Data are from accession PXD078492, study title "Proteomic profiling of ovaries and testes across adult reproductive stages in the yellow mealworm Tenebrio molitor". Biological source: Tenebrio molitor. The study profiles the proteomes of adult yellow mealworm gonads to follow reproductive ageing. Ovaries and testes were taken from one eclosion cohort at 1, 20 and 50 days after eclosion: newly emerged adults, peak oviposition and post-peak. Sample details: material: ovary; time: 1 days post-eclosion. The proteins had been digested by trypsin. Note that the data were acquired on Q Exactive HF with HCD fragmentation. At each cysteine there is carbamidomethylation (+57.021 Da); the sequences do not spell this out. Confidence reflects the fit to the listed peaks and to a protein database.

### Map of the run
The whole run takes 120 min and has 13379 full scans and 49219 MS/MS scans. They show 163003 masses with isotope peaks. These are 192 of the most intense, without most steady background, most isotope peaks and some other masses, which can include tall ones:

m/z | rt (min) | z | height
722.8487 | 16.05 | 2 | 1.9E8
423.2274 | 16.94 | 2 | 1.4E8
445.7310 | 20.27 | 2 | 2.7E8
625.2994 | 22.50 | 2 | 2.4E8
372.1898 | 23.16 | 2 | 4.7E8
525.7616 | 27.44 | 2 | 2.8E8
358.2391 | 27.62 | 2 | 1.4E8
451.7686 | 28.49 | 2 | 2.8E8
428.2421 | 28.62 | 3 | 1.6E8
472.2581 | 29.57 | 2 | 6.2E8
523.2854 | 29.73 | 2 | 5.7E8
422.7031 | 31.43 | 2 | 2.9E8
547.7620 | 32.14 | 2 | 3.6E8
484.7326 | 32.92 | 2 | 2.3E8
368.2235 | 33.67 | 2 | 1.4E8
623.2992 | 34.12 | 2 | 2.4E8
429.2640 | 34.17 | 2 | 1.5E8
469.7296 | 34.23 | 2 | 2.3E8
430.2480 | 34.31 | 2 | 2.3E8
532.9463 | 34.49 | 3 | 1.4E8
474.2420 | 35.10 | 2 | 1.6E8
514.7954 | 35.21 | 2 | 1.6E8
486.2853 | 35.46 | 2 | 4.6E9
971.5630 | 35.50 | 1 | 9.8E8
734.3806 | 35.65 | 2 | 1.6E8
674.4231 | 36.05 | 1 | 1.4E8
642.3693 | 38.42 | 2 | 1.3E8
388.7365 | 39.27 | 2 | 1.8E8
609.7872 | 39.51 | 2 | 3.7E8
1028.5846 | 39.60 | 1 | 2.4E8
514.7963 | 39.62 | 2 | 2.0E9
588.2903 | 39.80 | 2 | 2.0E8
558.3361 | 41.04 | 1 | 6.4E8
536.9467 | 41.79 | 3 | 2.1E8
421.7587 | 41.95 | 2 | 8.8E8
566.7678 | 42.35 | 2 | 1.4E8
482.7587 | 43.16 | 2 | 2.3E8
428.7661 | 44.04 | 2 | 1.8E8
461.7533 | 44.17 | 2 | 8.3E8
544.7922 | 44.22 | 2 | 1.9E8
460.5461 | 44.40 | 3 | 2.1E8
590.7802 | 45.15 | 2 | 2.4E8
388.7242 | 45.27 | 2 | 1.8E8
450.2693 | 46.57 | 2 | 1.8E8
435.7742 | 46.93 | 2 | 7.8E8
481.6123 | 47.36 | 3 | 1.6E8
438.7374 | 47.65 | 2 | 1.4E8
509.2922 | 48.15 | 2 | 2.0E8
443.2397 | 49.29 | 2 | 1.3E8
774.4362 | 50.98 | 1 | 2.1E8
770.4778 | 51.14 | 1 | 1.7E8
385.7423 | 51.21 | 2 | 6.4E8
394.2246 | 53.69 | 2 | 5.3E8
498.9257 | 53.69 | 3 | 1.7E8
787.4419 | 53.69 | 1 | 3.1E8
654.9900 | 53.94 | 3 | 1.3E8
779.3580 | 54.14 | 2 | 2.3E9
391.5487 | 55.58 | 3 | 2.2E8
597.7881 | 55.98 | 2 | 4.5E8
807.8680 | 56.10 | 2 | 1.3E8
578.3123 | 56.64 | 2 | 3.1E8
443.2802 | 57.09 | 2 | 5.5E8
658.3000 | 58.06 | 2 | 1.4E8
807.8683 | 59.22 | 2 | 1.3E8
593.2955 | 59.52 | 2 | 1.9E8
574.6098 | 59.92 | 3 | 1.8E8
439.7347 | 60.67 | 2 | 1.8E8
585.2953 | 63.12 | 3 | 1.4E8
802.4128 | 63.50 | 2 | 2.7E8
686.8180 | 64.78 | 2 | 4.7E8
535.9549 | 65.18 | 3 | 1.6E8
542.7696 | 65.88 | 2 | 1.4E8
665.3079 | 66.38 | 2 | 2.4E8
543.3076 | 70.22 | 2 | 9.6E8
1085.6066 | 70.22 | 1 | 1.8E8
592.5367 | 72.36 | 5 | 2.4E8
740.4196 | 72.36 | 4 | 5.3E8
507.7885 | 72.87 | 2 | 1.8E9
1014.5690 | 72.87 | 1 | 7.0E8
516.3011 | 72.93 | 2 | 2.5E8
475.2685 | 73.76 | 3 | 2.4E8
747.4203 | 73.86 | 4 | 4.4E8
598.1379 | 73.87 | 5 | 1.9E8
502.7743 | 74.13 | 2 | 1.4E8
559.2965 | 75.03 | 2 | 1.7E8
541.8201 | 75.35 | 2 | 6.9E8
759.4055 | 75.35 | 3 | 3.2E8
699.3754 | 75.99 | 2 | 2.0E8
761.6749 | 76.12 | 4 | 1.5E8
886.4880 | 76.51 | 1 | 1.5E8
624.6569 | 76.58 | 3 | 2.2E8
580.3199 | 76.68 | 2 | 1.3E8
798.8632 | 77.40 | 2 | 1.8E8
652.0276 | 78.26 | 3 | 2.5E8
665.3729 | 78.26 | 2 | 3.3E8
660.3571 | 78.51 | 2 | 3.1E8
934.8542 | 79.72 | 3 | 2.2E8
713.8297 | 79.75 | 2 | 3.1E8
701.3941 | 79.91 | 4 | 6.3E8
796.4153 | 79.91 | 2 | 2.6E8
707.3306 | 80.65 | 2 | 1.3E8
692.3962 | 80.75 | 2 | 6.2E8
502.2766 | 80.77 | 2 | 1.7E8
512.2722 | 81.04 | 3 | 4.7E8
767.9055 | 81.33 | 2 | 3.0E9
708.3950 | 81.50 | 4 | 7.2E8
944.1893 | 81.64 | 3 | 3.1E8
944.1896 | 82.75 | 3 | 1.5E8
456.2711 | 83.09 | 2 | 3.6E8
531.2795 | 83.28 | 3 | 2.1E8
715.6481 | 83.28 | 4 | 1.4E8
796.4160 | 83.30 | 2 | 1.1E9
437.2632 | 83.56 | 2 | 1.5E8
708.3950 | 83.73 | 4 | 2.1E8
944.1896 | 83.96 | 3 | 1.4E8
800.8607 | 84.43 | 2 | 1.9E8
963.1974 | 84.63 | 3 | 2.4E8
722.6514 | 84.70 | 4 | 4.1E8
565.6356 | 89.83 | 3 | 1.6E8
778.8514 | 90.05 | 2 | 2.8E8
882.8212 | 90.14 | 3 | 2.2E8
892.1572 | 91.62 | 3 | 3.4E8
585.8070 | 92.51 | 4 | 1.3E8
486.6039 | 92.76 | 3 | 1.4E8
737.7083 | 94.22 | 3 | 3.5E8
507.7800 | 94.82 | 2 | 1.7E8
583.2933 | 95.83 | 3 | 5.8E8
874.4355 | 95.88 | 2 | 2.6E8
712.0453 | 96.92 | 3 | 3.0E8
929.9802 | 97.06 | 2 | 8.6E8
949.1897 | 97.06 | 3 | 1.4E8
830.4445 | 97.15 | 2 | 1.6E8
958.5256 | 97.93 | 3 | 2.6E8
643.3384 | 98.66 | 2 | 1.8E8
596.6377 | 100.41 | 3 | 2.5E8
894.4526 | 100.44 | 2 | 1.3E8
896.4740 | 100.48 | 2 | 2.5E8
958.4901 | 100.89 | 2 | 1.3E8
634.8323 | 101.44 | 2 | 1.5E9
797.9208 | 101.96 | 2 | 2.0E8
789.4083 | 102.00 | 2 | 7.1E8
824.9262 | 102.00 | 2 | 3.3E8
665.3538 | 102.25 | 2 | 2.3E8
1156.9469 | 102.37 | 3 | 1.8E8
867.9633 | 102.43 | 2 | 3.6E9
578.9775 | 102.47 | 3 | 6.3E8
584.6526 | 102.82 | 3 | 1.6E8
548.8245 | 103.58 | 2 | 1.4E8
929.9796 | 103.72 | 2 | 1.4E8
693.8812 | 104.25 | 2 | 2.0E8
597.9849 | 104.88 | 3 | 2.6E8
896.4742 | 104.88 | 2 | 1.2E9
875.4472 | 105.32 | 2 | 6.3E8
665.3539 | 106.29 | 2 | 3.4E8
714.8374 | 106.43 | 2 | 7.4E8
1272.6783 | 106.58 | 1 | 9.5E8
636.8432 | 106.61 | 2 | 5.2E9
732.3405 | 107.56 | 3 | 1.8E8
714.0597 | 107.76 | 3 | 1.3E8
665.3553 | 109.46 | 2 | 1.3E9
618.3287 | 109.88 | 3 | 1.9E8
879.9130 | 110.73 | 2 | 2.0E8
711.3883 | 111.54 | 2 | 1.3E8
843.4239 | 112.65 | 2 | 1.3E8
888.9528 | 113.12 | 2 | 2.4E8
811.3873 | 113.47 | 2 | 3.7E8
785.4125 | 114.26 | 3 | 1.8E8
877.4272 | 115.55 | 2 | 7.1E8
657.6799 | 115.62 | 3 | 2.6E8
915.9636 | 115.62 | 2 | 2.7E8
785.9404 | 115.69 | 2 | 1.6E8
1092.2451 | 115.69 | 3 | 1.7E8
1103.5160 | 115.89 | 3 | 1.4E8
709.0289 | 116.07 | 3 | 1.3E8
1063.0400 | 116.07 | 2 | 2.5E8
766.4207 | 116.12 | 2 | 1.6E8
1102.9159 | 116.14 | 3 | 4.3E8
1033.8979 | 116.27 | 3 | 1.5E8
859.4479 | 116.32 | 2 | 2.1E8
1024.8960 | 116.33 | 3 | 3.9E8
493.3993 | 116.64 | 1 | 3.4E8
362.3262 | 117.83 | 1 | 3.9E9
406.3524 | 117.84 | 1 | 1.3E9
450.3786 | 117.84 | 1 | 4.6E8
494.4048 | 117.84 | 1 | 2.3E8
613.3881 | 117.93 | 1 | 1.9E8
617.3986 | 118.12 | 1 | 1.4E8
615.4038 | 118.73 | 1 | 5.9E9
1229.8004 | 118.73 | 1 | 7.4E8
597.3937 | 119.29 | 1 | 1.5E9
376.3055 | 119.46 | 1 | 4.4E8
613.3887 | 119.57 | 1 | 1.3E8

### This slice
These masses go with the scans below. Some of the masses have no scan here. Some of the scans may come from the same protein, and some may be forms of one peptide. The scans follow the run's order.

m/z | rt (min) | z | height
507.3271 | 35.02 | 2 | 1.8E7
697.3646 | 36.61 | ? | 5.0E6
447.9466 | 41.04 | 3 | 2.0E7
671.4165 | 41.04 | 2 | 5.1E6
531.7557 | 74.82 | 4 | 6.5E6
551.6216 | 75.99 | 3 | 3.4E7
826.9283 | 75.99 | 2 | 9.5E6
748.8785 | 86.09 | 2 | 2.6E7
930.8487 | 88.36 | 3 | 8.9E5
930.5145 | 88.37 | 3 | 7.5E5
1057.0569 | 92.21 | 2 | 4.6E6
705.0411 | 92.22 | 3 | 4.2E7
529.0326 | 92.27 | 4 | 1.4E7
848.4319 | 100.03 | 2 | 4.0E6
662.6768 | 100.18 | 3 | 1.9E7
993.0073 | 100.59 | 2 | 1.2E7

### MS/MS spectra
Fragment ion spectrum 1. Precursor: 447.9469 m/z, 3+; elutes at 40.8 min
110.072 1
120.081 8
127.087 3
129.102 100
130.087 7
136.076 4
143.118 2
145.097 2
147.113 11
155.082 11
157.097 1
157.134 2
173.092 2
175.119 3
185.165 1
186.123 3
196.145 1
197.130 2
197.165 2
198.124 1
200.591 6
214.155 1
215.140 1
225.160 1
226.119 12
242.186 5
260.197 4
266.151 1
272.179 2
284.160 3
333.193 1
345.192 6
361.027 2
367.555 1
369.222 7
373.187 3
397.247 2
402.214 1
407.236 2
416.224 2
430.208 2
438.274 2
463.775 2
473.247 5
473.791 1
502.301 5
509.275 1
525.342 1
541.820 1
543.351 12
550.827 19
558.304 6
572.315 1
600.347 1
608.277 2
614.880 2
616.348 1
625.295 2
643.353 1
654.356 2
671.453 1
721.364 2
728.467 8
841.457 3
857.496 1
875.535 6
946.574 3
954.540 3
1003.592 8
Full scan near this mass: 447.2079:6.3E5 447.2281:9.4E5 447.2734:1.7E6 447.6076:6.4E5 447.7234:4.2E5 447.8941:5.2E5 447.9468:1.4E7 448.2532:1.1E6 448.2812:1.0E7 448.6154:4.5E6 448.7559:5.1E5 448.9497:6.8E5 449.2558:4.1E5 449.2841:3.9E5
Call: IKPGAFGKPSVLK (prob. 0.99)
Fragment ions:
- 147.113: y1 +K
- 260.197: y2 +L
- 543.351: y5 +PSV
- 272.179: y5^2
- 671.453: y6 +K
- 728.467: y7 +G
- 875.535: y8 +F
- 438.274: y8^2
- 946.574: y9 +A
- 473.791: y9^2
- 1003.592: y10 +G
- 502.301: y10^2
- 550.827: y11^2 +P
- 367.555: y11^3
- 614.880: y12^2 +K
- 242.186: b2 +IK
- 541.820: b11^2
- 129.102: y1-H2O
- 130.087: y1-NH3
- 215.140: y4-NH3^2
- 525.342: y5-H2O
- 225.160: b2-NH3
- 654.356: b7-NH3
- 226.119: internal-PGA
- 266.151: internal-PSV-H2O
- 284.160: internal-PSV
- 333.193: internal-FGK
- 373.187: internal-PGAF
- 397.247: internal-PSVL
- 430.208: internal-PGAFG
- 558.304: internal-PGAFGK
- 120.081: imm F

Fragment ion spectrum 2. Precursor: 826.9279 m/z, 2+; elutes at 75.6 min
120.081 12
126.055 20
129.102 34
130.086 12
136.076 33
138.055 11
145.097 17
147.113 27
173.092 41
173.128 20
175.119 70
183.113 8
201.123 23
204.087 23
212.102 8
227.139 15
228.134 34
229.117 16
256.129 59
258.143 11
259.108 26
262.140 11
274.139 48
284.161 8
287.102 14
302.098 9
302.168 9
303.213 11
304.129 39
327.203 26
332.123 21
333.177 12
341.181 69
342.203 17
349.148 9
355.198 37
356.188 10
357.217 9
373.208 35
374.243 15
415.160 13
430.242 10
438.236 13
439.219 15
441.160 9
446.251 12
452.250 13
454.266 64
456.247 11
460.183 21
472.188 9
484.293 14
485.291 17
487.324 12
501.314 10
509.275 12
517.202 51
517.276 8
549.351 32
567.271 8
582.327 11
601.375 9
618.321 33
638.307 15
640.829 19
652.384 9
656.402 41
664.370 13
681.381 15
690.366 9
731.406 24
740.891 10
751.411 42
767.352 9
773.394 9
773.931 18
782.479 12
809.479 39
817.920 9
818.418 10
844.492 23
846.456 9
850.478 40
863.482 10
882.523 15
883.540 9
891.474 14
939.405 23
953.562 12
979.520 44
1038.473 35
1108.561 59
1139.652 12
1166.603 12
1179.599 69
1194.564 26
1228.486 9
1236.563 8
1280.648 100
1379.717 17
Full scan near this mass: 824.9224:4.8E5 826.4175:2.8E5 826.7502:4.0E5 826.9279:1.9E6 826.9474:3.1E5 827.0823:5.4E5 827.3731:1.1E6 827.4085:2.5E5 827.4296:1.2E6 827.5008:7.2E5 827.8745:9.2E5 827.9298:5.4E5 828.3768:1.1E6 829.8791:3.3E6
Call: TATVTAEEVSDFVKR (prob. 0.99)
Fragment ions:
- 175.119: y1 +R
- 303.213: y2 +K
- 549.351: y4 +FV
- 751.411: y6 +SD
- 850.478: y7 +V
- 979.520: y8 +E
- 1108.561: y9 +E
- 1179.599: y10 +A
- 1280.648: y11 +T
- 640.829: y11^2
- 1379.717: y12 +V
- 690.366: y12^2
- 740.891: y13^2 +T
- 173.092: b2 +TA
- 274.139: b3 +T
- 373.208: b4 +V
- 256.129: b3-H2O
- 355.198: b4-H2O
- 456.247: b5-H2O
- 145.097: a2
- 817.920: prec-H2O^2
- 818.418: prec-NH3^2
- 120.081: imm F

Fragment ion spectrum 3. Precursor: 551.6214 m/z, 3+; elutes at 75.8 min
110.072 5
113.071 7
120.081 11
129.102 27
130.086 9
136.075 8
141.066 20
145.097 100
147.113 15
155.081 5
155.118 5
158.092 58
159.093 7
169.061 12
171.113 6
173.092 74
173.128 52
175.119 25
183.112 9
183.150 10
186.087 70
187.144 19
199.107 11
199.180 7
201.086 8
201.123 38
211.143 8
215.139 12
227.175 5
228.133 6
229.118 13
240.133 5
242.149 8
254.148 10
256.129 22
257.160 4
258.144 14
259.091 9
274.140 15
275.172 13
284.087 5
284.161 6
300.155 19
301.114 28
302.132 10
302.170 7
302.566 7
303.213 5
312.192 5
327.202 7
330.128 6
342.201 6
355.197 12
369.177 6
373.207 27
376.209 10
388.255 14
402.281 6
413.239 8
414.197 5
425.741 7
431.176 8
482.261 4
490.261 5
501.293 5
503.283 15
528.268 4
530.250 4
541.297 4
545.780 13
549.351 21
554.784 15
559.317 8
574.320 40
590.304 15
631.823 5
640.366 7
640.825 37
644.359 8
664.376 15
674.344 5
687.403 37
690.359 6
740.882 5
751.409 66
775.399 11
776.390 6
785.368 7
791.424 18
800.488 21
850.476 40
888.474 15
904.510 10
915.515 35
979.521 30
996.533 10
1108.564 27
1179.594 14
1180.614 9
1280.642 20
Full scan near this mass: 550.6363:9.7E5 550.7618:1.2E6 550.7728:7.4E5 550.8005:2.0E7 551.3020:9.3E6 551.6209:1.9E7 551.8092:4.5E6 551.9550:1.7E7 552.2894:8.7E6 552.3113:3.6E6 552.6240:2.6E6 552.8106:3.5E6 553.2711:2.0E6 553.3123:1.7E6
The same neutral mass as scan 2, at another charge and at about the same time. The peaks in common include scan 2's y7, y8, y9, y10, y11, y11^2, y12^2 and y13^2.
Call: TATVTAEEVSDFVKR (prob. 0.99)
Fragment ions:
- 175.119: y1 +R
- 303.213: y2 +K
- 402.281: y3 +V
- 549.351: y4 +F
- 664.376: y5 +D
- 751.409: y6 +S
- 376.209: y6^2
- 850.476: y7 +V
- 425.741: y7^2
- 979.521: y8 +E
- 490.261: y8^2
- 1108.564: y9 +E
- 554.784: y9^2
- 1179.594: y10 +A
- 590.304: y10^2
- 1280.642: y11 +T
- 640.825: y11^2
- 690.359: y12^2 +V
- 740.882: y13^2 +T
- 173.092: b2 +TA
- 274.140: b3 +T
- 373.207: b4 +V
- 158.092: y1-NH3
- 545.780: y9-H2O^2
- 631.823: y11-H2O^2
- 155.081: b2-H2O
- 256.129: b3-H2O
- 355.197: b4-H2O
- 785.368: b8-H2O
- 145.097: a2
- 173.128: internal-TV-CO
- 183.112: internal-TV-H2O
- 201.086: internal-AE
- 201.123: internal-TV
- 229.118: internal-EV
- 259.091: internal-EE
- 284.161: internal-TVT-H2O
- 302.132: internal-TAE
- 302.170: internal-TVT
- 330.128: internal-AEE
- 431.176: internal-TAEE
- 120.081: imm F
Another precursor seems to contribute: NADLLADLQK [z=2] - y1 147.113, b2 186.087, y2 275.172, b3 301.114, y3 388.255, b4 414.197, y4 503.283, y5 574.320, y6 687.403, y7 800.488, y8 915.515

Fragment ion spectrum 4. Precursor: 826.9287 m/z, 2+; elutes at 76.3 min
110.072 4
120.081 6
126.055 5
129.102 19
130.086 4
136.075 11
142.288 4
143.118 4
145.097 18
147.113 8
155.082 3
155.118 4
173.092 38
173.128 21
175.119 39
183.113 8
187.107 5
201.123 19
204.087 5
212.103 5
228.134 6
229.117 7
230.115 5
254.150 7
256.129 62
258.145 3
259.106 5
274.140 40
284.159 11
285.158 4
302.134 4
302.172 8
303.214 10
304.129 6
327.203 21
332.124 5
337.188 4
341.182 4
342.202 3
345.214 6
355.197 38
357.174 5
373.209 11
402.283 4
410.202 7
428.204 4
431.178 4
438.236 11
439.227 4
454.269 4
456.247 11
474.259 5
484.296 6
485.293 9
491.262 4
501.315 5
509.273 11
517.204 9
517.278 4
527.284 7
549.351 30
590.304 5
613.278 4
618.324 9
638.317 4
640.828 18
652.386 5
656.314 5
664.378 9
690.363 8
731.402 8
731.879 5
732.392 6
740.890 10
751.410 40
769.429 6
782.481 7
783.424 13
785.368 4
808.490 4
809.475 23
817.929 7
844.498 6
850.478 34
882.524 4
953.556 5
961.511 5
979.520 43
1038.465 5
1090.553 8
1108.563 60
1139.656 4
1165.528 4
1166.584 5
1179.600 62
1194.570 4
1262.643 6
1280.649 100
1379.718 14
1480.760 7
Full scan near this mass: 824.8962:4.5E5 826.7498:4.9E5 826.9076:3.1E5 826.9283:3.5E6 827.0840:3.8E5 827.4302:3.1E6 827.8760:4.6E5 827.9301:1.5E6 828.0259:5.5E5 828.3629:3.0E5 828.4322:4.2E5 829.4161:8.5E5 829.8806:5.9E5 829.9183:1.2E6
The same neutral mass as scan 3, in a different charge state. The peaks in common include scan 3's y8, y9, y10, y10^2, y11, y11^2, y12^2 and y13^2.
Call: TATVTAEEVSDFVKR (prob. 0.99)
Fragment ions:
- 175.119: y1 +R
- 303.214: y2 +K
- 402.283: y3 +V
- 549.351: y4 +F
- 664.378: y5 +D
- 751.410: y6 +S
- 850.478: y7 +V
- 979.520: y8 +E
- 1108.563: y9 +E
- 1179.600: y10 +A
- 590.304: y10^2
- 1280.649: y11 +T
- 640.828: y11^2
- 1379.718: y12 +V
- 690.363: y12^2
- 1480.760: y13 +T
- 740.890: y13^2
- 173.092: b2 +TA
- 274.140: b3 +T
- 373.209: b4 +V
- 474.259: b5 +T
- 961.511: y8-H2O
- 1090.553: y9-H2O
- 1262.643: y11-H2O
- 731.879: y13-H2O^2
- 155.082: b2-H2O
- 256.129: b3-H2O
- 355.197: b4-H2O
- 456.247: b5-H2O
- 527.284: b6-H2O
- 785.368: b8-H2O
- 145.097: a2
- 345.214: a4
- 817.929: prec-H2O^2
- 173.128: internal-TV-CO
- 183.113: internal-TV-H2O
- 187.107: internal-VS
- 201.123: internal-TV
- 229.117: internal-EV
- 284.159: internal-TVT-H2O
- 302.134: internal-TAE
- 302.172: internal-TVT
- 431.178: internal-TAEE
- 120.081: imm F

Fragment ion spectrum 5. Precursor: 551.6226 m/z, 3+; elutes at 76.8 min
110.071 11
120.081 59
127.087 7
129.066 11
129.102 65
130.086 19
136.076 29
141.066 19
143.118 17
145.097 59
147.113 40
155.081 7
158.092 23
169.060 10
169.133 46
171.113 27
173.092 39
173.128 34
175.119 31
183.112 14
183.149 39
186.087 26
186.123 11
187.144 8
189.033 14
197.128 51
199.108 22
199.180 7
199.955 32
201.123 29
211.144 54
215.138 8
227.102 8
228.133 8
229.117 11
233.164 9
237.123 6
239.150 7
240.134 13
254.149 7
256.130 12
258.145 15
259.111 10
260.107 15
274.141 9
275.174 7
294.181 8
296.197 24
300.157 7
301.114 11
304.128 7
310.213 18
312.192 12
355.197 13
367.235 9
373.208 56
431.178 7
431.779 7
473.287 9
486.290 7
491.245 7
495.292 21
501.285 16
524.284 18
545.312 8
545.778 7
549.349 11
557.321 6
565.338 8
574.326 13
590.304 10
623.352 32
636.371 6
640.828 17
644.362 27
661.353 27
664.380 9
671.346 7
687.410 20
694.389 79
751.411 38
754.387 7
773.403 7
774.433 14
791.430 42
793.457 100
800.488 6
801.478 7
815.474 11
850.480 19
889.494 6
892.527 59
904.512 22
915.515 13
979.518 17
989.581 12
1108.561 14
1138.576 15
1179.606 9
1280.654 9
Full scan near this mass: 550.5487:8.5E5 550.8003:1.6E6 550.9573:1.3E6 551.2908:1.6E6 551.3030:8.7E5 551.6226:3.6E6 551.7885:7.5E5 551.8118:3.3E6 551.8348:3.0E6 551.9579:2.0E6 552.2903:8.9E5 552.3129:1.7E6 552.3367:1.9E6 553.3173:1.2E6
Same neutral mass as scan 4, in a different charge state. Shared peaks include that scan's y6, y7, y8, y9, y10, y10^2, y11 and y11^2.
Call: TATVTAEEVSDFVKR (prob. 0.99)
Fragment ions:
- 175.119: y1 +R
- 549.349: y4 +FVK
- 664.380: y5 +D
- 751.411: y6 +S
- 850.480: y7 +V
- 979.518: y8 +E
- 1108.561: y9 +E
- 1179.606: y10 +A
- 590.304: y10^2
- 1280.654: y11 +T
- 640.828: y11^2
- 173.092: b2 +TA
- 274.141: b3 +T
- 373.208: b4 +V
- 158.092: y1-NH3
- 545.778: y9-H2O^2
- 155.081: b2-H2O
- 256.130: b3-H2O
- 355.197: b4-H2O
- 145.097: a2
- 431.178: internal-TAEE
- 120.081: imm F
Another precursor seems to contribute: LPVVAATIYR [z=2] - b2 211.144, b3 310.213, y5 623.352, y6 694.389, y7 793.457, y8 892.527, y9 989.581

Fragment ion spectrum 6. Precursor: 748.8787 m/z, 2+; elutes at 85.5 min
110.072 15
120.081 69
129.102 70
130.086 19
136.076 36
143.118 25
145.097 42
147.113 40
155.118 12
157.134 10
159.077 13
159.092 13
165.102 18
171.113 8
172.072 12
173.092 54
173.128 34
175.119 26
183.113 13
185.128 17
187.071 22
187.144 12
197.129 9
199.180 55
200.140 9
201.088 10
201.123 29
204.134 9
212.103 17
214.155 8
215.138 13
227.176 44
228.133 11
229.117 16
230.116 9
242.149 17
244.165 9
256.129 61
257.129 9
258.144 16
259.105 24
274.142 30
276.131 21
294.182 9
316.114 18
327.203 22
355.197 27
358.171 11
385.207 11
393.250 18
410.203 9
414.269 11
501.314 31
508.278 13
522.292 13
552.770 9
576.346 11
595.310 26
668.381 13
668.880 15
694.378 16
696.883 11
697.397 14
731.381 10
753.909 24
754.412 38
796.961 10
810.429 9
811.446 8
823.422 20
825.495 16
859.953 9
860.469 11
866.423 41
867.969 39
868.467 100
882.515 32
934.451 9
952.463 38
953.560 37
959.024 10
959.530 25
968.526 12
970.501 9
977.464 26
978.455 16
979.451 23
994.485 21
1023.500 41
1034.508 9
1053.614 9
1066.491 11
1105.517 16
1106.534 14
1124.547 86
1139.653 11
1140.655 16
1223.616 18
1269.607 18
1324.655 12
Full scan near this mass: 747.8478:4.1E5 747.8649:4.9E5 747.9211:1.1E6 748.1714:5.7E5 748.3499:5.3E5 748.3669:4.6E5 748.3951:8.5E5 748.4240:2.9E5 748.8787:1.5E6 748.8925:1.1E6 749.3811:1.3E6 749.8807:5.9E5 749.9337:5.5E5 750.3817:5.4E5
Against scan 2, the neutral mass is about 156.10 Da lighter. The peaks in common include scan 2's b2 and b3. Shifted by that mass: that scan's y2 to 147.113 (y1 here), y4 to 393.250 (y3 here), y6 to 595.310 (y5 here), y7 to 694.378 (y6 here), y8 to 823.422 (y7 here).
Call: TATVTAEEVSDFVK (prob. 0.99)
Fragment ions:
- 147.113: y1 +K
- 393.250: y3 +FV
- 508.278: y4 +D
- 595.310: y5 +S
- 694.378: y6 +V
- 823.422: y7 +E
- 952.463: y8 +E
- 1023.500: y9 +A
- 1124.547: y10 +T
- 1223.616: y11 +V
- 1324.655: y12 +T
- 173.092: b2 +TA
- 274.142: b3 +T
- 129.102: y1-H2O
- 130.086: y1-NH3
- 934.451: y8-H2O
- 1106.534: y10-H2O
- 256.129: b3-H2O
- 355.197: b4-H2O
- 145.097: a2
- 120.081: imm F

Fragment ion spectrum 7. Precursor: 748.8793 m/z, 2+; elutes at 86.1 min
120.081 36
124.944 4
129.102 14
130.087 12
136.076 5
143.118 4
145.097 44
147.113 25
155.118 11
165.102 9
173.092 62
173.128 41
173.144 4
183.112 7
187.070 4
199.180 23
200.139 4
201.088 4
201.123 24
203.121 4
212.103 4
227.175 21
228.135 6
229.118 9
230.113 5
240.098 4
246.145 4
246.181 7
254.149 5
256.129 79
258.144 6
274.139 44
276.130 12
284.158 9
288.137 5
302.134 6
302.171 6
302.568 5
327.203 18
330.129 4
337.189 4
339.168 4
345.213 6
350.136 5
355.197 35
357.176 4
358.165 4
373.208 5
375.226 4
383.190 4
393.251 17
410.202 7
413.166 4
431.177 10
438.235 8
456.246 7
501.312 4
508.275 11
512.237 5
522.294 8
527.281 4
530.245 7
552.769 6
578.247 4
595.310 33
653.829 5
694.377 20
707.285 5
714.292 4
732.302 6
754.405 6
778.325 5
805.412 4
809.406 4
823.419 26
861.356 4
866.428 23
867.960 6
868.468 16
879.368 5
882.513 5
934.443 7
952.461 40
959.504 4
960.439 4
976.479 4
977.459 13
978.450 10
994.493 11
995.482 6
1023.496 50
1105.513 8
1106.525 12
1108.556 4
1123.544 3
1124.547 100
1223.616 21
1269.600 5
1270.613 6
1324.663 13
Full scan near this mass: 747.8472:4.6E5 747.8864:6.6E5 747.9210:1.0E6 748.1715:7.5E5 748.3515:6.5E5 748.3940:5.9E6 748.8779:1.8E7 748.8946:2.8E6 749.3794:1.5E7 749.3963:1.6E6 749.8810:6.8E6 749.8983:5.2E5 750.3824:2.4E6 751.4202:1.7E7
The same precursor as scan 6. The peaks in common include scan 6's y5, y6, y7, y8, y9, y10, y11 and y12.
Call: TATVTAEEVSDFVK (prob. 0.99)
Fragment ions:
- 147.113: y1 +K
- 246.181: y2 +V
- 393.251: y3 +F
- 508.275: y4 +D
- 595.310: y5 +S
- 694.377: y6 +V
- 823.419: y7 +E
- 952.461: y8 +E
- 1023.496: y9 +A
- 1124.547: y10 +T
- 1223.616: y11 +V
- 1324.663: y12 +T
- 173.092: b2 +TA
- 274.139: b3 +T
- 373.208: b4 +V
- 129.102: y1-H2O
- 130.087: y1-NH3
- 805.412: y7-H2O
- 934.443: y8-H2O
- 653.829: y12-H2O^2
- 256.129: b3-H2O
- 355.197: b4-H2O
- 456.246: b5-H2O
- 527.281: b6-H2O
- 145.097: a2
- 246.145: a3
- 345.213: a4
- 173.128: internal-TV-CO
- 183.112: internal-TV-H2O
- 201.088: internal-AE
- 201.123: internal-TV
- 229.118: internal-EV
- 284.158: internal-TVT-H2O
- 302.134: internal-TAE
- 302.171: internal-TVT
- 330.129: internal-AEE
- 350.136: internal-SDF
- 431.177: internal-TAEE
- 120.081: imm F

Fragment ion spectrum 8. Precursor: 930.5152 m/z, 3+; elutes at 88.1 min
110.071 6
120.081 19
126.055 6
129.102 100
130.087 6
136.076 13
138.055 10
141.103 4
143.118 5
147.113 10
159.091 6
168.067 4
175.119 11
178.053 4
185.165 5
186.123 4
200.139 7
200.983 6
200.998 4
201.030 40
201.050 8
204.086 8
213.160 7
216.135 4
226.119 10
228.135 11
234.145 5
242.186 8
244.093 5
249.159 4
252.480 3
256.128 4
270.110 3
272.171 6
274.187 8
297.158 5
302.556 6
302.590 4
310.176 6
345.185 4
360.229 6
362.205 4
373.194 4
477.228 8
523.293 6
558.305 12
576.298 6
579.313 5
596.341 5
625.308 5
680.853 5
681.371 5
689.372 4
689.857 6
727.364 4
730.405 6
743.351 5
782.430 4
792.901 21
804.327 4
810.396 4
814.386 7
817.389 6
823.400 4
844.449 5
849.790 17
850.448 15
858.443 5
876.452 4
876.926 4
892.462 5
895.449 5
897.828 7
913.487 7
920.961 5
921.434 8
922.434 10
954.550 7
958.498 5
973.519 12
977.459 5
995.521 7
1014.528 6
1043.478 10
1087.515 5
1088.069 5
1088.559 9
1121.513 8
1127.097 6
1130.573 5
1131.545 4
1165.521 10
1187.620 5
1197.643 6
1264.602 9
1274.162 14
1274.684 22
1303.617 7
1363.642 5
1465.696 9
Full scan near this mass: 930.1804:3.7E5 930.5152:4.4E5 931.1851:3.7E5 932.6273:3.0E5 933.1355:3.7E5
Call: IKPGAFGKPSVLKYDVDGNLIVDQSK selected as M+1 (prob. 0.99)
Fragment ions:
- 147.113: y1 +K
- 234.145: y2 +S
- 362.205: y3 +Q
- 477.228: y4 +D
- 576.298: y5 +V
- 689.372: y6 +I
- 973.519: y9 +GNL
- 1088.559: y10 +D
- 1187.620: y11 +V
- 1465.696: y13 +YD
- 995.521: y18^2
- 1088.069: y20^2 +GK
- 1274.162: y24^2
- 242.186: b2 +IK
- 129.102: y1-H2O
- 130.087: y1-NH3
- 216.135: y2-H2O
- 596.341: b6-H2O
- 120.081: imm F
- 136.076: imm Y

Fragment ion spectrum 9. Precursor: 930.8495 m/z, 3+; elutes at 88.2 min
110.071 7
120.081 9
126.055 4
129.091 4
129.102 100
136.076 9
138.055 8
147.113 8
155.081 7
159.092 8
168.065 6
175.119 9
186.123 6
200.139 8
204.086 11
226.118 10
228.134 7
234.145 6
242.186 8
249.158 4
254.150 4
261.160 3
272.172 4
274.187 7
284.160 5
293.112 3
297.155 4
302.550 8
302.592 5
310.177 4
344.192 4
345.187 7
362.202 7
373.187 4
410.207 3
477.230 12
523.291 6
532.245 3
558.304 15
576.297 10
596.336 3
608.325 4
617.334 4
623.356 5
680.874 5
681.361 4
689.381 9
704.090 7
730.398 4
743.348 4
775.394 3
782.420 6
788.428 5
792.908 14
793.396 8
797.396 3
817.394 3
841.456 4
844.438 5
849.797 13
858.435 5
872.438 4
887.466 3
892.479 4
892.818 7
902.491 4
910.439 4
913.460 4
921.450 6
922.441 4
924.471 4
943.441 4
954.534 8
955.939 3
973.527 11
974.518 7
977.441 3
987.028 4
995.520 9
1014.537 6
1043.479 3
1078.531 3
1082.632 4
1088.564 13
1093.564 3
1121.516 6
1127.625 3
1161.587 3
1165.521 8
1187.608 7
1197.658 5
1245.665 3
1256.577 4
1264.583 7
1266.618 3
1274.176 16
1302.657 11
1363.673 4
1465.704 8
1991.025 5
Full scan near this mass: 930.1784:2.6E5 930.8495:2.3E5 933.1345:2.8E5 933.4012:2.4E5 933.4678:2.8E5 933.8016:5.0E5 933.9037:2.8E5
Call: IKPGAFGKPSVLKYDVDGNLIVDQSK selected as M+2 (prob. 0.99)
Fragment ions:
- 147.113: y1 +K
- 234.145: y2 +S
- 362.202: y3 +Q
- 477.230: y4 +D
- 576.297: y5 +V
- 689.381: y6 +I
- 973.527: y9 +GNL
- 1088.564: y10 +D
- 1187.608: y11 +V
- 1302.657: y12 +D
- 1465.704: y13 +Y
- 797.396: y14^2 +K
- 995.520: y18^2
- 1274.176: y24^2
- 892.479: y25^3 +K
- 242.186: b2 +IK
- 1082.632: b11
- 129.102: y1-H2O
- 344.192: y3-H2O
- 987.028: y18-NH3^2
- 226.118: internal-PGA
- 284.160: internal-PSV
- 373.187: internal-PGAF
- 558.304: internal-PGAFGK
- 120.081: imm F
- 136.076: imm Y
- 892.818: y25^3 iso1

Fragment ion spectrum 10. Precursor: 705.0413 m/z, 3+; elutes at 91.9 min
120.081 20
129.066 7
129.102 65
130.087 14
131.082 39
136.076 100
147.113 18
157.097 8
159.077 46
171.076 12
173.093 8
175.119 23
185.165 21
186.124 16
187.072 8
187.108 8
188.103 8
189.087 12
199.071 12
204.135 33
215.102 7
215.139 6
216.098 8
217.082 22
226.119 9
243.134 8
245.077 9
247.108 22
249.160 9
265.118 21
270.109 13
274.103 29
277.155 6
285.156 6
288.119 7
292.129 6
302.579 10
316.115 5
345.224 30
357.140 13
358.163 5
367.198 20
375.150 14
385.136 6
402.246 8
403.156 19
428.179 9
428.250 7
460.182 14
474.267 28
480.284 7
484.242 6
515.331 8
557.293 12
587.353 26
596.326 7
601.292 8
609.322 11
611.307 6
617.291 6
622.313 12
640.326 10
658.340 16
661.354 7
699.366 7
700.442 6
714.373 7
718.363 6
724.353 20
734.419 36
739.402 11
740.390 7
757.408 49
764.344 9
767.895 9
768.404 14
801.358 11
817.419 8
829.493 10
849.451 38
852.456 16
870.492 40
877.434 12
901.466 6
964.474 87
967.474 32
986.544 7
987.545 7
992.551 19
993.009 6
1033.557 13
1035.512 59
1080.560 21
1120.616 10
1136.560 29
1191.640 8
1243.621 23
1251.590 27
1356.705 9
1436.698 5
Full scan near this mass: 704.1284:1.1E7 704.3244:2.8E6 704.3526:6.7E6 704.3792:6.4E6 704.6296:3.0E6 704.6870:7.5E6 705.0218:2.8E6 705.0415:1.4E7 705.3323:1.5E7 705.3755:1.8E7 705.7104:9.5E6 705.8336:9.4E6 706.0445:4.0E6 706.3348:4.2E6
Call: KGELETVIYLDKDELYGK (prob. 0.99)
Fragment ions:
- 147.113: y1 +K
- 204.135: y2 +G
- 367.198: y3 +Y
- 480.284: y4 +L
- 609.322: y5 +E
- 724.353: y6 +D
- 967.474: y8 +DK
- 484.242: y8^2
- 1080.560: y9 +L
- 1243.621: y10 +Y
- 622.313: y10^2
- 1356.705: y11 +I
- 993.009: y17^2
- 186.124: b2 +KG
- 428.250: b4 +EL
- 557.293: b5 +E
- 658.340: b6 +T
- 757.408: b7 +V
- 870.492: b8 +I
- 1033.557: b9 +Y
- 817.419: b14^2
- 129.102: y1-H2O
- 130.087: y1-NH3
- 187.108: y2-NH3
- 640.326: b6-H2O
- 739.402: b7-H2O
- 740.390: b7-NH3
- 699.366: prec-NH3^3
- 358.163: internal-DEL
- 136.076: imm Y
Another precursor seems to contribute: SADTADDFIEGLR [z=2] - b2 159.077, y1 175.119, b3 274.103, y3 345.224, b4 375.150, y4 474.267, y5 587.353, y6 734.419, y7 849.451, y8 964.474, y9 1035.512, y10 1136.560, y11 1251.590

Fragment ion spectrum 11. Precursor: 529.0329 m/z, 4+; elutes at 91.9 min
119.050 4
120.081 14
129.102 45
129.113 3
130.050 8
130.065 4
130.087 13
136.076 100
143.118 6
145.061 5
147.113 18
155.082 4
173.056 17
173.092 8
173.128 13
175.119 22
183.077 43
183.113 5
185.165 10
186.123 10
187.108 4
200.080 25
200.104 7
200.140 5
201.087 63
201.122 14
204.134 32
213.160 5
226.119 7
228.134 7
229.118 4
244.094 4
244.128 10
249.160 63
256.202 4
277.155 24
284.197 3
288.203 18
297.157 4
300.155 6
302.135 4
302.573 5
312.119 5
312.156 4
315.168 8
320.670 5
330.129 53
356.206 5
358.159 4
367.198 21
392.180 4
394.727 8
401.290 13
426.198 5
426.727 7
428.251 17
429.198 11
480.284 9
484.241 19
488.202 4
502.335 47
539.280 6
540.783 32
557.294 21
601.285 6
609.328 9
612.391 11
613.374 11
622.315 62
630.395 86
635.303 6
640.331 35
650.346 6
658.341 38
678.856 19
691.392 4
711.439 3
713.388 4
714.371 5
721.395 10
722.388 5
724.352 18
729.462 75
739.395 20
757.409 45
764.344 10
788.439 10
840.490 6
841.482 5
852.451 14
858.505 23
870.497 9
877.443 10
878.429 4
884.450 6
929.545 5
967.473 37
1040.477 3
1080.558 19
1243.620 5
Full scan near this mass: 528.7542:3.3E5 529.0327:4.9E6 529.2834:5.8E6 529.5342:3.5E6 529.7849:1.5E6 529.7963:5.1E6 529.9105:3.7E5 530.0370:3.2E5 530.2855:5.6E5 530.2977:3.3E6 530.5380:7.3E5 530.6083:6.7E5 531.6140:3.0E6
The same neutral mass as scan 10, in a different charge state and at about the same time. Shared peaks include scan 10's y4, y5, y6, y8, y8^2, y9, y10 and y10^2.
Call: KGELETVIYLDKDELYGK (prob. 0.99)
Fragment ions:
- 147.113: y1 +K
- 204.134: y2 +G
- 367.198: y3 +Y
- 480.284: y4 +L
- 609.328: y5 +E
- 724.352: y6 +D
- 852.451: y7 +K
- 426.727: y7^2
- 967.473: y8 +D
- 484.241: y8^2
- 1080.558: y9 +L
- 540.783: y9^2
- 1243.620: y10 +Y
- 622.315: y10^2
- 678.856: y11^2 +I
- 186.123: b2 +KG
- 315.168: b3 +E
- 428.251: b4 +L
- 557.294: b5 +E
- 658.341: b6 +T
- 757.409: b7 +V
- 870.497: b8 +I
- 129.102: y1-H2O
- 130.087: y1-NH3
- 187.108: y2-NH3
- 297.157: b3-H2O
- 539.280: b5-H2O
- 640.331: b6-H2O
- 320.670: b6-H2O^2
- 739.395: b7-H2O
- 173.128: internal-TV-CO
- 183.113: internal-TV-H2O
- 185.165: internal-VI-CO
- 201.122: internal-TV
- 213.160: internal-VI
- 229.118: internal-LD
- 244.128: internal-DK
- 249.160: internal-IY-CO
- 277.155: internal-IY
- 300.155: internal-GEL
- 358.159: internal-DEL
- 392.180: internal-YLD
- 429.198: internal-GELE
- 488.202: internal-DKDE
- 136.076: imm Y

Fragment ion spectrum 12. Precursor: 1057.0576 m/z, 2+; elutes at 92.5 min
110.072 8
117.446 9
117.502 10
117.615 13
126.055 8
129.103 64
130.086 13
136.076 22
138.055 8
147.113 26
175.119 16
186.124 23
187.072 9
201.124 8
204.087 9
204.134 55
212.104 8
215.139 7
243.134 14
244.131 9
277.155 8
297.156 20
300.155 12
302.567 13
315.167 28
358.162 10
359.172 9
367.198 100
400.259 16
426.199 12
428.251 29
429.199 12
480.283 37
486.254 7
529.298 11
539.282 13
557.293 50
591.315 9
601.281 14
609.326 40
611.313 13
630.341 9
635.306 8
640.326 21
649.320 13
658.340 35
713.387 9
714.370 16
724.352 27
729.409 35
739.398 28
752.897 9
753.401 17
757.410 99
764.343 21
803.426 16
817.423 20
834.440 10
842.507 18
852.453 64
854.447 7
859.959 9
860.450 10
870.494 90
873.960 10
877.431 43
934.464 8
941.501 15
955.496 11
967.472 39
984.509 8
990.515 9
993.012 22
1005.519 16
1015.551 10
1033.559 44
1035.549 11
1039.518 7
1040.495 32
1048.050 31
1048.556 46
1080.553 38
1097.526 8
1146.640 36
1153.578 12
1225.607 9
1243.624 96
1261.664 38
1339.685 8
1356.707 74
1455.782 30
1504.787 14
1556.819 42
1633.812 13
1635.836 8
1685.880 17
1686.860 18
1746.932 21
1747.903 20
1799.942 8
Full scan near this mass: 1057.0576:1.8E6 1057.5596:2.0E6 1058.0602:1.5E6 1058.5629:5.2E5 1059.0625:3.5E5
Same neutral mass as scan 10, at another charge. Shared peaks include that scan's y4, y5, y6, y8, y9, y10, y11 and y17^2.
Call: KGELETVIYLDKDELYGK (prob. 0.99)
Fragment ions:
- 147.113: y1 +K
- 204.134: y2 +G
- 367.198: y3 +Y
- 480.283: y4 +L
- 609.326: y5 +E
- 724.352: y6 +D
- 852.453: y7 +K
- 967.472: y8 +D
- 1080.553: y9 +L
- 1243.624: y10 +Y
- 1356.707: y11 +I
- 1455.782: y12 +V
- 1556.819: y13 +T
- 1685.880: y14 +E
- 993.012: y17^2 +GEL
- 186.124: b2 +KG
- 315.167: b3 +E
- 428.251: b4 +L
- 557.293: b5 +E
- 658.340: b6 +T
- 757.410: b7 +V
- 870.494: b8 +I
- 1033.559: b9 +Y
- 1146.640: b10 +L
- 1261.664: b11 +D
- 1504.787: b13 +KD
- 752.897: b13^2
- 817.423: b14^2 +E
- 1746.932: b15 +L
- 873.960: b15^2
- 955.496: b16^2 +Y
- 129.103: y1-H2O
- 130.086: y1-NH3
- 591.315: y5-H2O
- 834.440: y7-H2O
- 1225.607: y10-H2O
- 1339.685: y11-NH3
- 984.509: y17-NH3^2
- 297.156: b3-H2O
- 539.282: b5-H2O
- 640.326: b6-H2O
- 739.398: b7-H2O
- 1015.551: b9-H2O
- 400.259: a4
- 529.298: a5
- 1048.050: prec-H2O^2
- 1048.556: prec-NH3^2
- 187.072: internal-GE
- 201.124: internal-TV
- 215.139: internal-EL-CO
- 243.134: internal-EL
- 244.131: internal-DK
- 277.155: internal-IY
- 300.155: internal-GEL
- 358.162: internal-DEL
- 429.199: internal-GELE
- 486.254: internal-KDEL
- 136.076: imm Y

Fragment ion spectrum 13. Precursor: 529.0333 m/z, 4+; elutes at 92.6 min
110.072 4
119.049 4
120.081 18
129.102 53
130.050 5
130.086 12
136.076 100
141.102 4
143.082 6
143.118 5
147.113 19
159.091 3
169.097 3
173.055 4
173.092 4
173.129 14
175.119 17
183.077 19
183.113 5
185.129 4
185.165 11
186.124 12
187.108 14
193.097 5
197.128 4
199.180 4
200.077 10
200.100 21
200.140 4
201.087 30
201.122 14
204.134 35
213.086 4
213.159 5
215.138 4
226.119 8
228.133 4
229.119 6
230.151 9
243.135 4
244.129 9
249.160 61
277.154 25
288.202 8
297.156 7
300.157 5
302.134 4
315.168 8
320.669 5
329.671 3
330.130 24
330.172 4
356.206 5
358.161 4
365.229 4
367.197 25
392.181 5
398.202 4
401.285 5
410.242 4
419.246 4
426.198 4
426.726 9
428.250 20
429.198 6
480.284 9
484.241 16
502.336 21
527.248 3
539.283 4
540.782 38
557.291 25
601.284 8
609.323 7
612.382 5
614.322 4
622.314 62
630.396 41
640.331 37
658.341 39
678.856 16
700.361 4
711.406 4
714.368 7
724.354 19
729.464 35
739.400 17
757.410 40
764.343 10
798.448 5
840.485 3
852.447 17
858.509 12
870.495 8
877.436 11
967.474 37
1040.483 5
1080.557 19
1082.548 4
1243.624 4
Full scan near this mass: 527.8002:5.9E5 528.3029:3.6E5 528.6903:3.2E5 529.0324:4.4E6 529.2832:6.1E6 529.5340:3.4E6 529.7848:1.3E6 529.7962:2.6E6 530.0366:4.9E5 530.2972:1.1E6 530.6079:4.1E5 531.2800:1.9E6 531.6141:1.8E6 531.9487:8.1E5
The same precursor as scan 11. The peaks in common include scan 11's y7^2, y8, y8^2, y9, y9^2, y10, y10^2 and y11^2.
Call: KGELETVIYLDKDELYGK (prob. 0.99)
Fragment ions:
- 147.113: y1 +K
- 204.134: y2 +G
- 367.197: y3 +Y
- 480.284: y4 +L
- 609.323: y5 +E
- 724.354: y6 +D
- 852.447: y7 +K
- 426.726: y7^2
- 967.474: y8 +D
- 484.241: y8^2
- 1080.557: y9 +L
- 540.782: y9^2
- 1243.624: y10 +Y
- 622.314: y10^2
- 678.856: y11^2 +I
- 186.124: b2 +KG
- 315.168: b3 +E
- 428.250: b4 +L
- 557.291: b5 +E
- 658.341: b6 +T
- 329.671: b6^2
- 757.410: b7 +V
- 870.495: b8 +I
- 129.102: y1-H2O
- 130.086: y1-NH3
- 187.108: y2-NH3
- 169.097: b2-NH3
- 297.156: b3-H2O
- 410.242: b4-H2O
- 539.283: b5-H2O
- 640.331: b6-H2O
- 320.669: b6-H2O^2
- 739.400: b7-H2O
- 173.129: internal-TV-CO
- 183.113: internal-TV-H2O
- 185.165: internal-VI-CO
- 201.122: internal-TV
- 213.159: internal-VI
- 215.138: internal-EL-CO
- 229.119: internal-LD
- 243.135: internal-EL
- 244.129: internal-DK
- 249.160: internal-IY-CO
- 277.154: internal-IY
- 300.157: internal-GEL
- 358.161: internal-DEL
- 392.181: internal-YLD
- 429.198: internal-GELE
- 136.076: imm Y

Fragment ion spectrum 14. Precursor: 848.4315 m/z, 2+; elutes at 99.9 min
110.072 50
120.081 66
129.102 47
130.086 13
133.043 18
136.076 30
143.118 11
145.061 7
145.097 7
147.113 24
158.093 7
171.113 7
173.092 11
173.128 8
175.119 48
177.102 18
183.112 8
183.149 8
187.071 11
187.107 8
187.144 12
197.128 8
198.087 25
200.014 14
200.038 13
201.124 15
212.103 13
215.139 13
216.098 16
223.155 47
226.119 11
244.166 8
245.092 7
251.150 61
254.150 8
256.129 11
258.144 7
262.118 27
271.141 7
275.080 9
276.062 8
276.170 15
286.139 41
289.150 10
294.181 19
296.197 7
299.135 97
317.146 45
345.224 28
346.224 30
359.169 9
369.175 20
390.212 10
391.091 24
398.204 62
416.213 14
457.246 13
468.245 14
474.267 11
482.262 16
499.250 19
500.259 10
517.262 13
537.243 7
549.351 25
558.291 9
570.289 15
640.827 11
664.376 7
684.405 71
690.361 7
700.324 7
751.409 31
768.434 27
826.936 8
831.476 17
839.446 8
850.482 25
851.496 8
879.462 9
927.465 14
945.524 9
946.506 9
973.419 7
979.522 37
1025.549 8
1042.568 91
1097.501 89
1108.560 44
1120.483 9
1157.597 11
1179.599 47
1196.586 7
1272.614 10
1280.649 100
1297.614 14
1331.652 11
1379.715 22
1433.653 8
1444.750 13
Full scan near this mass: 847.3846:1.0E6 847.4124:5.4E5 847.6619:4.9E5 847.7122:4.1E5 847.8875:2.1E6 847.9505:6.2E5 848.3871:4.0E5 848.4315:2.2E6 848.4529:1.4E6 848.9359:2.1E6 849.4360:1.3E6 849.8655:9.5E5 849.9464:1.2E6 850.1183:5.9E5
Compared with scan 5, this peptide measures about 43.00 Da heavier. Shared peaks include that scan's y5, y6, y7, y8, y9, y10, y11 and y11^2. Moved by the same mass: that scan's b2 to 216.098, b3 to 317.146, b4 to 416.213.
Call: [+43.0058]-TATVTAEEVSDFVKR (prob. 0.90)
Fragment ions:
- 175.119: y1 +R
- 549.351: y4 +FVK
- 664.376: y5 +D
- 751.409: y6 +S
- 850.482: y7 +V
- 979.522: y8 +E
- 1108.560: y9 +E
- 1179.599: y10 +A
- 1280.649: y11 +T
- 640.827: y11^2
- 1379.715: y12 +V
- 690.361: y12^2
- 145.061: b1 +[+43.0058]-T
- 216.098: b2 +A
- 317.146: b3 +T
- 416.213: b4 +V
- 517.262: b5 +T
- 158.093: y1-NH3
- 198.087: b2-H2O
- 299.135: b3-H2O
- 398.204: b4-H2O
- 499.250: b5-H2O
- 570.289: b6-H2O
- 289.150: a3
- 120.081: imm F

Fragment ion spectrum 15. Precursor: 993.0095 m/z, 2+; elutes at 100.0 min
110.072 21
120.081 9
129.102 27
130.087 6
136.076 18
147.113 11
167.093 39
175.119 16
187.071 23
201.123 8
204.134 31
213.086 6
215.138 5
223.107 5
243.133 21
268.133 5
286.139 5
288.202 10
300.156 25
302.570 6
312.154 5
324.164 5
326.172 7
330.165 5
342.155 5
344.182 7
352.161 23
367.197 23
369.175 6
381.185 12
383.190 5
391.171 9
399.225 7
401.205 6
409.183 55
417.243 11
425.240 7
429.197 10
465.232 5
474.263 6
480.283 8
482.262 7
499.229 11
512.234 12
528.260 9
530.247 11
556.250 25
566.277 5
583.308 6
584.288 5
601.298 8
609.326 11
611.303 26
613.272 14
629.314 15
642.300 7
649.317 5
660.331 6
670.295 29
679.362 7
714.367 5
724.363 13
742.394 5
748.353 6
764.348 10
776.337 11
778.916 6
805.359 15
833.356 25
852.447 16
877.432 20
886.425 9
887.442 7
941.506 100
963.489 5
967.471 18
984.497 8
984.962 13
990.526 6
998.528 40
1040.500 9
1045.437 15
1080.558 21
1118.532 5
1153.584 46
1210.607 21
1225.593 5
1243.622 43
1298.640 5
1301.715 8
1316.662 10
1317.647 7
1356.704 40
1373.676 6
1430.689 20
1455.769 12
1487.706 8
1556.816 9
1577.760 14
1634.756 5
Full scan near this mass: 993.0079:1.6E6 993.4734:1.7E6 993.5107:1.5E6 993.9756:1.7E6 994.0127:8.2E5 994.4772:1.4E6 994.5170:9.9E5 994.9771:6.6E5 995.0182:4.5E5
Compared with scan 12, this peptide measures about 128.10 Da lighter. Recurring here: that scan's y5, y7, y8, y9, y10, y11, y12 and y13. Moved by the same mass: scan 12's b3 to 187.071 (b2 here), b4 to 300.156 (b3 here), b5 to 429.197 (b4 here), b6 to 530.247 (b5 here), b7 to 629.314 (b6 here).
Call: GELETVIYLDKDELYGK (prob. 0.99)
Fragment ions:
- 147.113: y1 +K
- 204.134: y2 +G
- 367.197: y3 +Y
- 480.283: y4 +L
- 609.326: y5 +E
- 852.447: y7 +KD
- 967.471: y8 +D
- 1080.558: y9 +L
- 1243.622: y10 +Y
- 1356.704: y11 +I
- 1455.769: y12 +V
- 1556.816: y13 +T
- 778.916: y13^2
- 187.071: b2 +GE
- 300.156: b3 +L
- 429.197: b4 +E
- 530.247: b5 +T
- 629.314: b6 +V
- 742.394: b7 +I
- 129.102: y1-H2O
- 130.087: y1-NH3
- 512.234: b5-H2O
- 611.303: b6-H2O
- 887.442: b8-H2O
- 401.205: a4
- 984.497: prec-NH3^2
- 312.154: internal-ETV-H2O
- 326.172: internal-LET-H2O
- 330.165: internal-ETV
- 344.182: internal-LET
- 136.076: imm Y

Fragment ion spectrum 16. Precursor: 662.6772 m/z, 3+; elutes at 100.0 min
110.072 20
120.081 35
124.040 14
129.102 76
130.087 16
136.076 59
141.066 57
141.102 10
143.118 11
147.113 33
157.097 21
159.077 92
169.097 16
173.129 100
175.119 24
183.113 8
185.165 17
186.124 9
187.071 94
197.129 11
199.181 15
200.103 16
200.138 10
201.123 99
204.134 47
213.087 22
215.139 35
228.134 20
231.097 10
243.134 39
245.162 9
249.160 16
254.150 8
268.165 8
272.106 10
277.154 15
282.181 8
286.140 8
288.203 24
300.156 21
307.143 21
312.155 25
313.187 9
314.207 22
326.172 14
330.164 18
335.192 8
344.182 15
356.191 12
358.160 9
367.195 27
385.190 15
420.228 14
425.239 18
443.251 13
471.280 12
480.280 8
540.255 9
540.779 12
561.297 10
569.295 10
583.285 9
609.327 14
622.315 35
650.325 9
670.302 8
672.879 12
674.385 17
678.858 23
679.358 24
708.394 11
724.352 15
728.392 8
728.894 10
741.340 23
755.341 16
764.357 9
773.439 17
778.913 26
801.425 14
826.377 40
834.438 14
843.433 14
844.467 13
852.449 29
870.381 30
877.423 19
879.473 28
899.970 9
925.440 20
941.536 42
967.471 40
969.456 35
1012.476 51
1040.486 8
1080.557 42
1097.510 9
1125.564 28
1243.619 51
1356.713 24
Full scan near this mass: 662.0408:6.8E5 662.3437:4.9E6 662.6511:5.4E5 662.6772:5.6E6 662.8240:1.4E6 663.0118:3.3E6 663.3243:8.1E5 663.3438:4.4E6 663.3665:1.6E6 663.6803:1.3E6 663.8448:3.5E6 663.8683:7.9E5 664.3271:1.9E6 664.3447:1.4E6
Call: GELETVIYLDKDELYGK selected as M+1 (prob. 0.99)
Fragment ions:
- 147.113: y1 +K
- 204.134: y2 +G
- 367.195: y3 +Y
- 480.280: y4 +L
- 609.327: y5 +E
- 724.352: y6 +D
- 852.449: y7 +K
- 967.471: y8 +D
- 1080.557: y9 +L
- 540.779: y9^2
- 1243.619: y10 +Y
- 622.315: y10^2
- 1356.713: y11 +I
- 678.858: y11^2
- 728.392: y12^2 +V
- 778.913: y13^2 +T
- 843.433: y14^2 +E
- 899.970: y15^2 +L
- 187.071: b2 +GE
- 300.156: b3 +L
- 129.102: y1-H2O
- 130.087: y1-NH3
- 186.124: y2-H2O
- 834.438: y7-H2O
- 159.077: a2
- 312.155: internal-ETV-H2O
- 314.207: internal-TVI
- 326.172: internal-LET-H2O
- 330.164: internal-ETV
- 344.182: internal-LET
- 358.160: internal-DEL
- 443.251: internal-LETV
- 136.076: imm Y
- 679.358: y11^2 iso1
- 728.894: y12^2 iso1

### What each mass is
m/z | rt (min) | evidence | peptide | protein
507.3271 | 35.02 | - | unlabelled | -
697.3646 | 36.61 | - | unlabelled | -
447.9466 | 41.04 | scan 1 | IKPGAFGKPSVLK | GMP synthase (glutamine-hydrolyzing) (A0A8J6HC16)
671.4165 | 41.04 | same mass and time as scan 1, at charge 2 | IKPGAFGKPSVLK | GMP synthase (glutamine-hydrolyzing) (A0A8J6HC16)
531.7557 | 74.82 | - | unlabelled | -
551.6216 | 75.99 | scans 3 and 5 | TATVTAEEVSDFVKR | GMP synthase (glutamine-hydrolyzing) (A0A8J6HC16)
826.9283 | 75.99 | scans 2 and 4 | TATVTAEEVSDFVKR | GMP synthase (glutamine-hydrolyzing) (A0A8J6HC16)
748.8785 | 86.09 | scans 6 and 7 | TATVTAEEVSDFVK | GMP synthase (glutamine-hydrolyzing) (A0A8J6HC16)
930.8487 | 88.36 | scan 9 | IKPGAFGKPSVLKYDVDGNLIVDQSK selected as M+2 | GMP synthase (glutamine-hydrolyzing) (A0A8J6HC16)
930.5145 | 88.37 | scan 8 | IKPGAFGKPSVLKYDVDGNLIVDQSK selected as M+1 | GMP synthase (glutamine-hydrolyzing) (A0A8J6HC16)
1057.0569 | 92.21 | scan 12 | KGELETVIYLDKDELYGK | GMP synthase (glutamine-hydrolyzing) (A0A8J6HC16)
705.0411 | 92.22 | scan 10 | KGELETVIYLDKDELYGK | GMP synthase (glutamine-hydrolyzing) (A0A8J6HC16)
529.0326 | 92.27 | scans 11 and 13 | KGELETVIYLDKDELYGK | GMP synthase (glutamine-hydrolyzing) (A0A8J6HC16)
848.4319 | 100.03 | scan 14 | [+43.0058]-TATVTAEEVSDFVKR | GMP synthase (glutamine-hydrolyzing) (A0A8J6HC16)
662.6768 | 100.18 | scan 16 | GELETVIYLDKDELYGK selected as M+1 | GMP synthase (glutamine-hydrolyzing) (A0A8J6HC16)
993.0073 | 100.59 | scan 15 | GELETVIYLDKDELYGK | GMP synthase (glutamine-hydrolyzing) (A0A8J6HC16)

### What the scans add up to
- Scans 1, 2, 3, 4, 5, 6, 7, 8, 9, 10, 11, 12, 13, 14, 15 and 16: 6 peptides of GMP synthase (glutamine-hydrolyzing) (GEV33_011216, A0A8J6HC16). These scans cover residues 690-707 and 717-757 of its 1786 residues.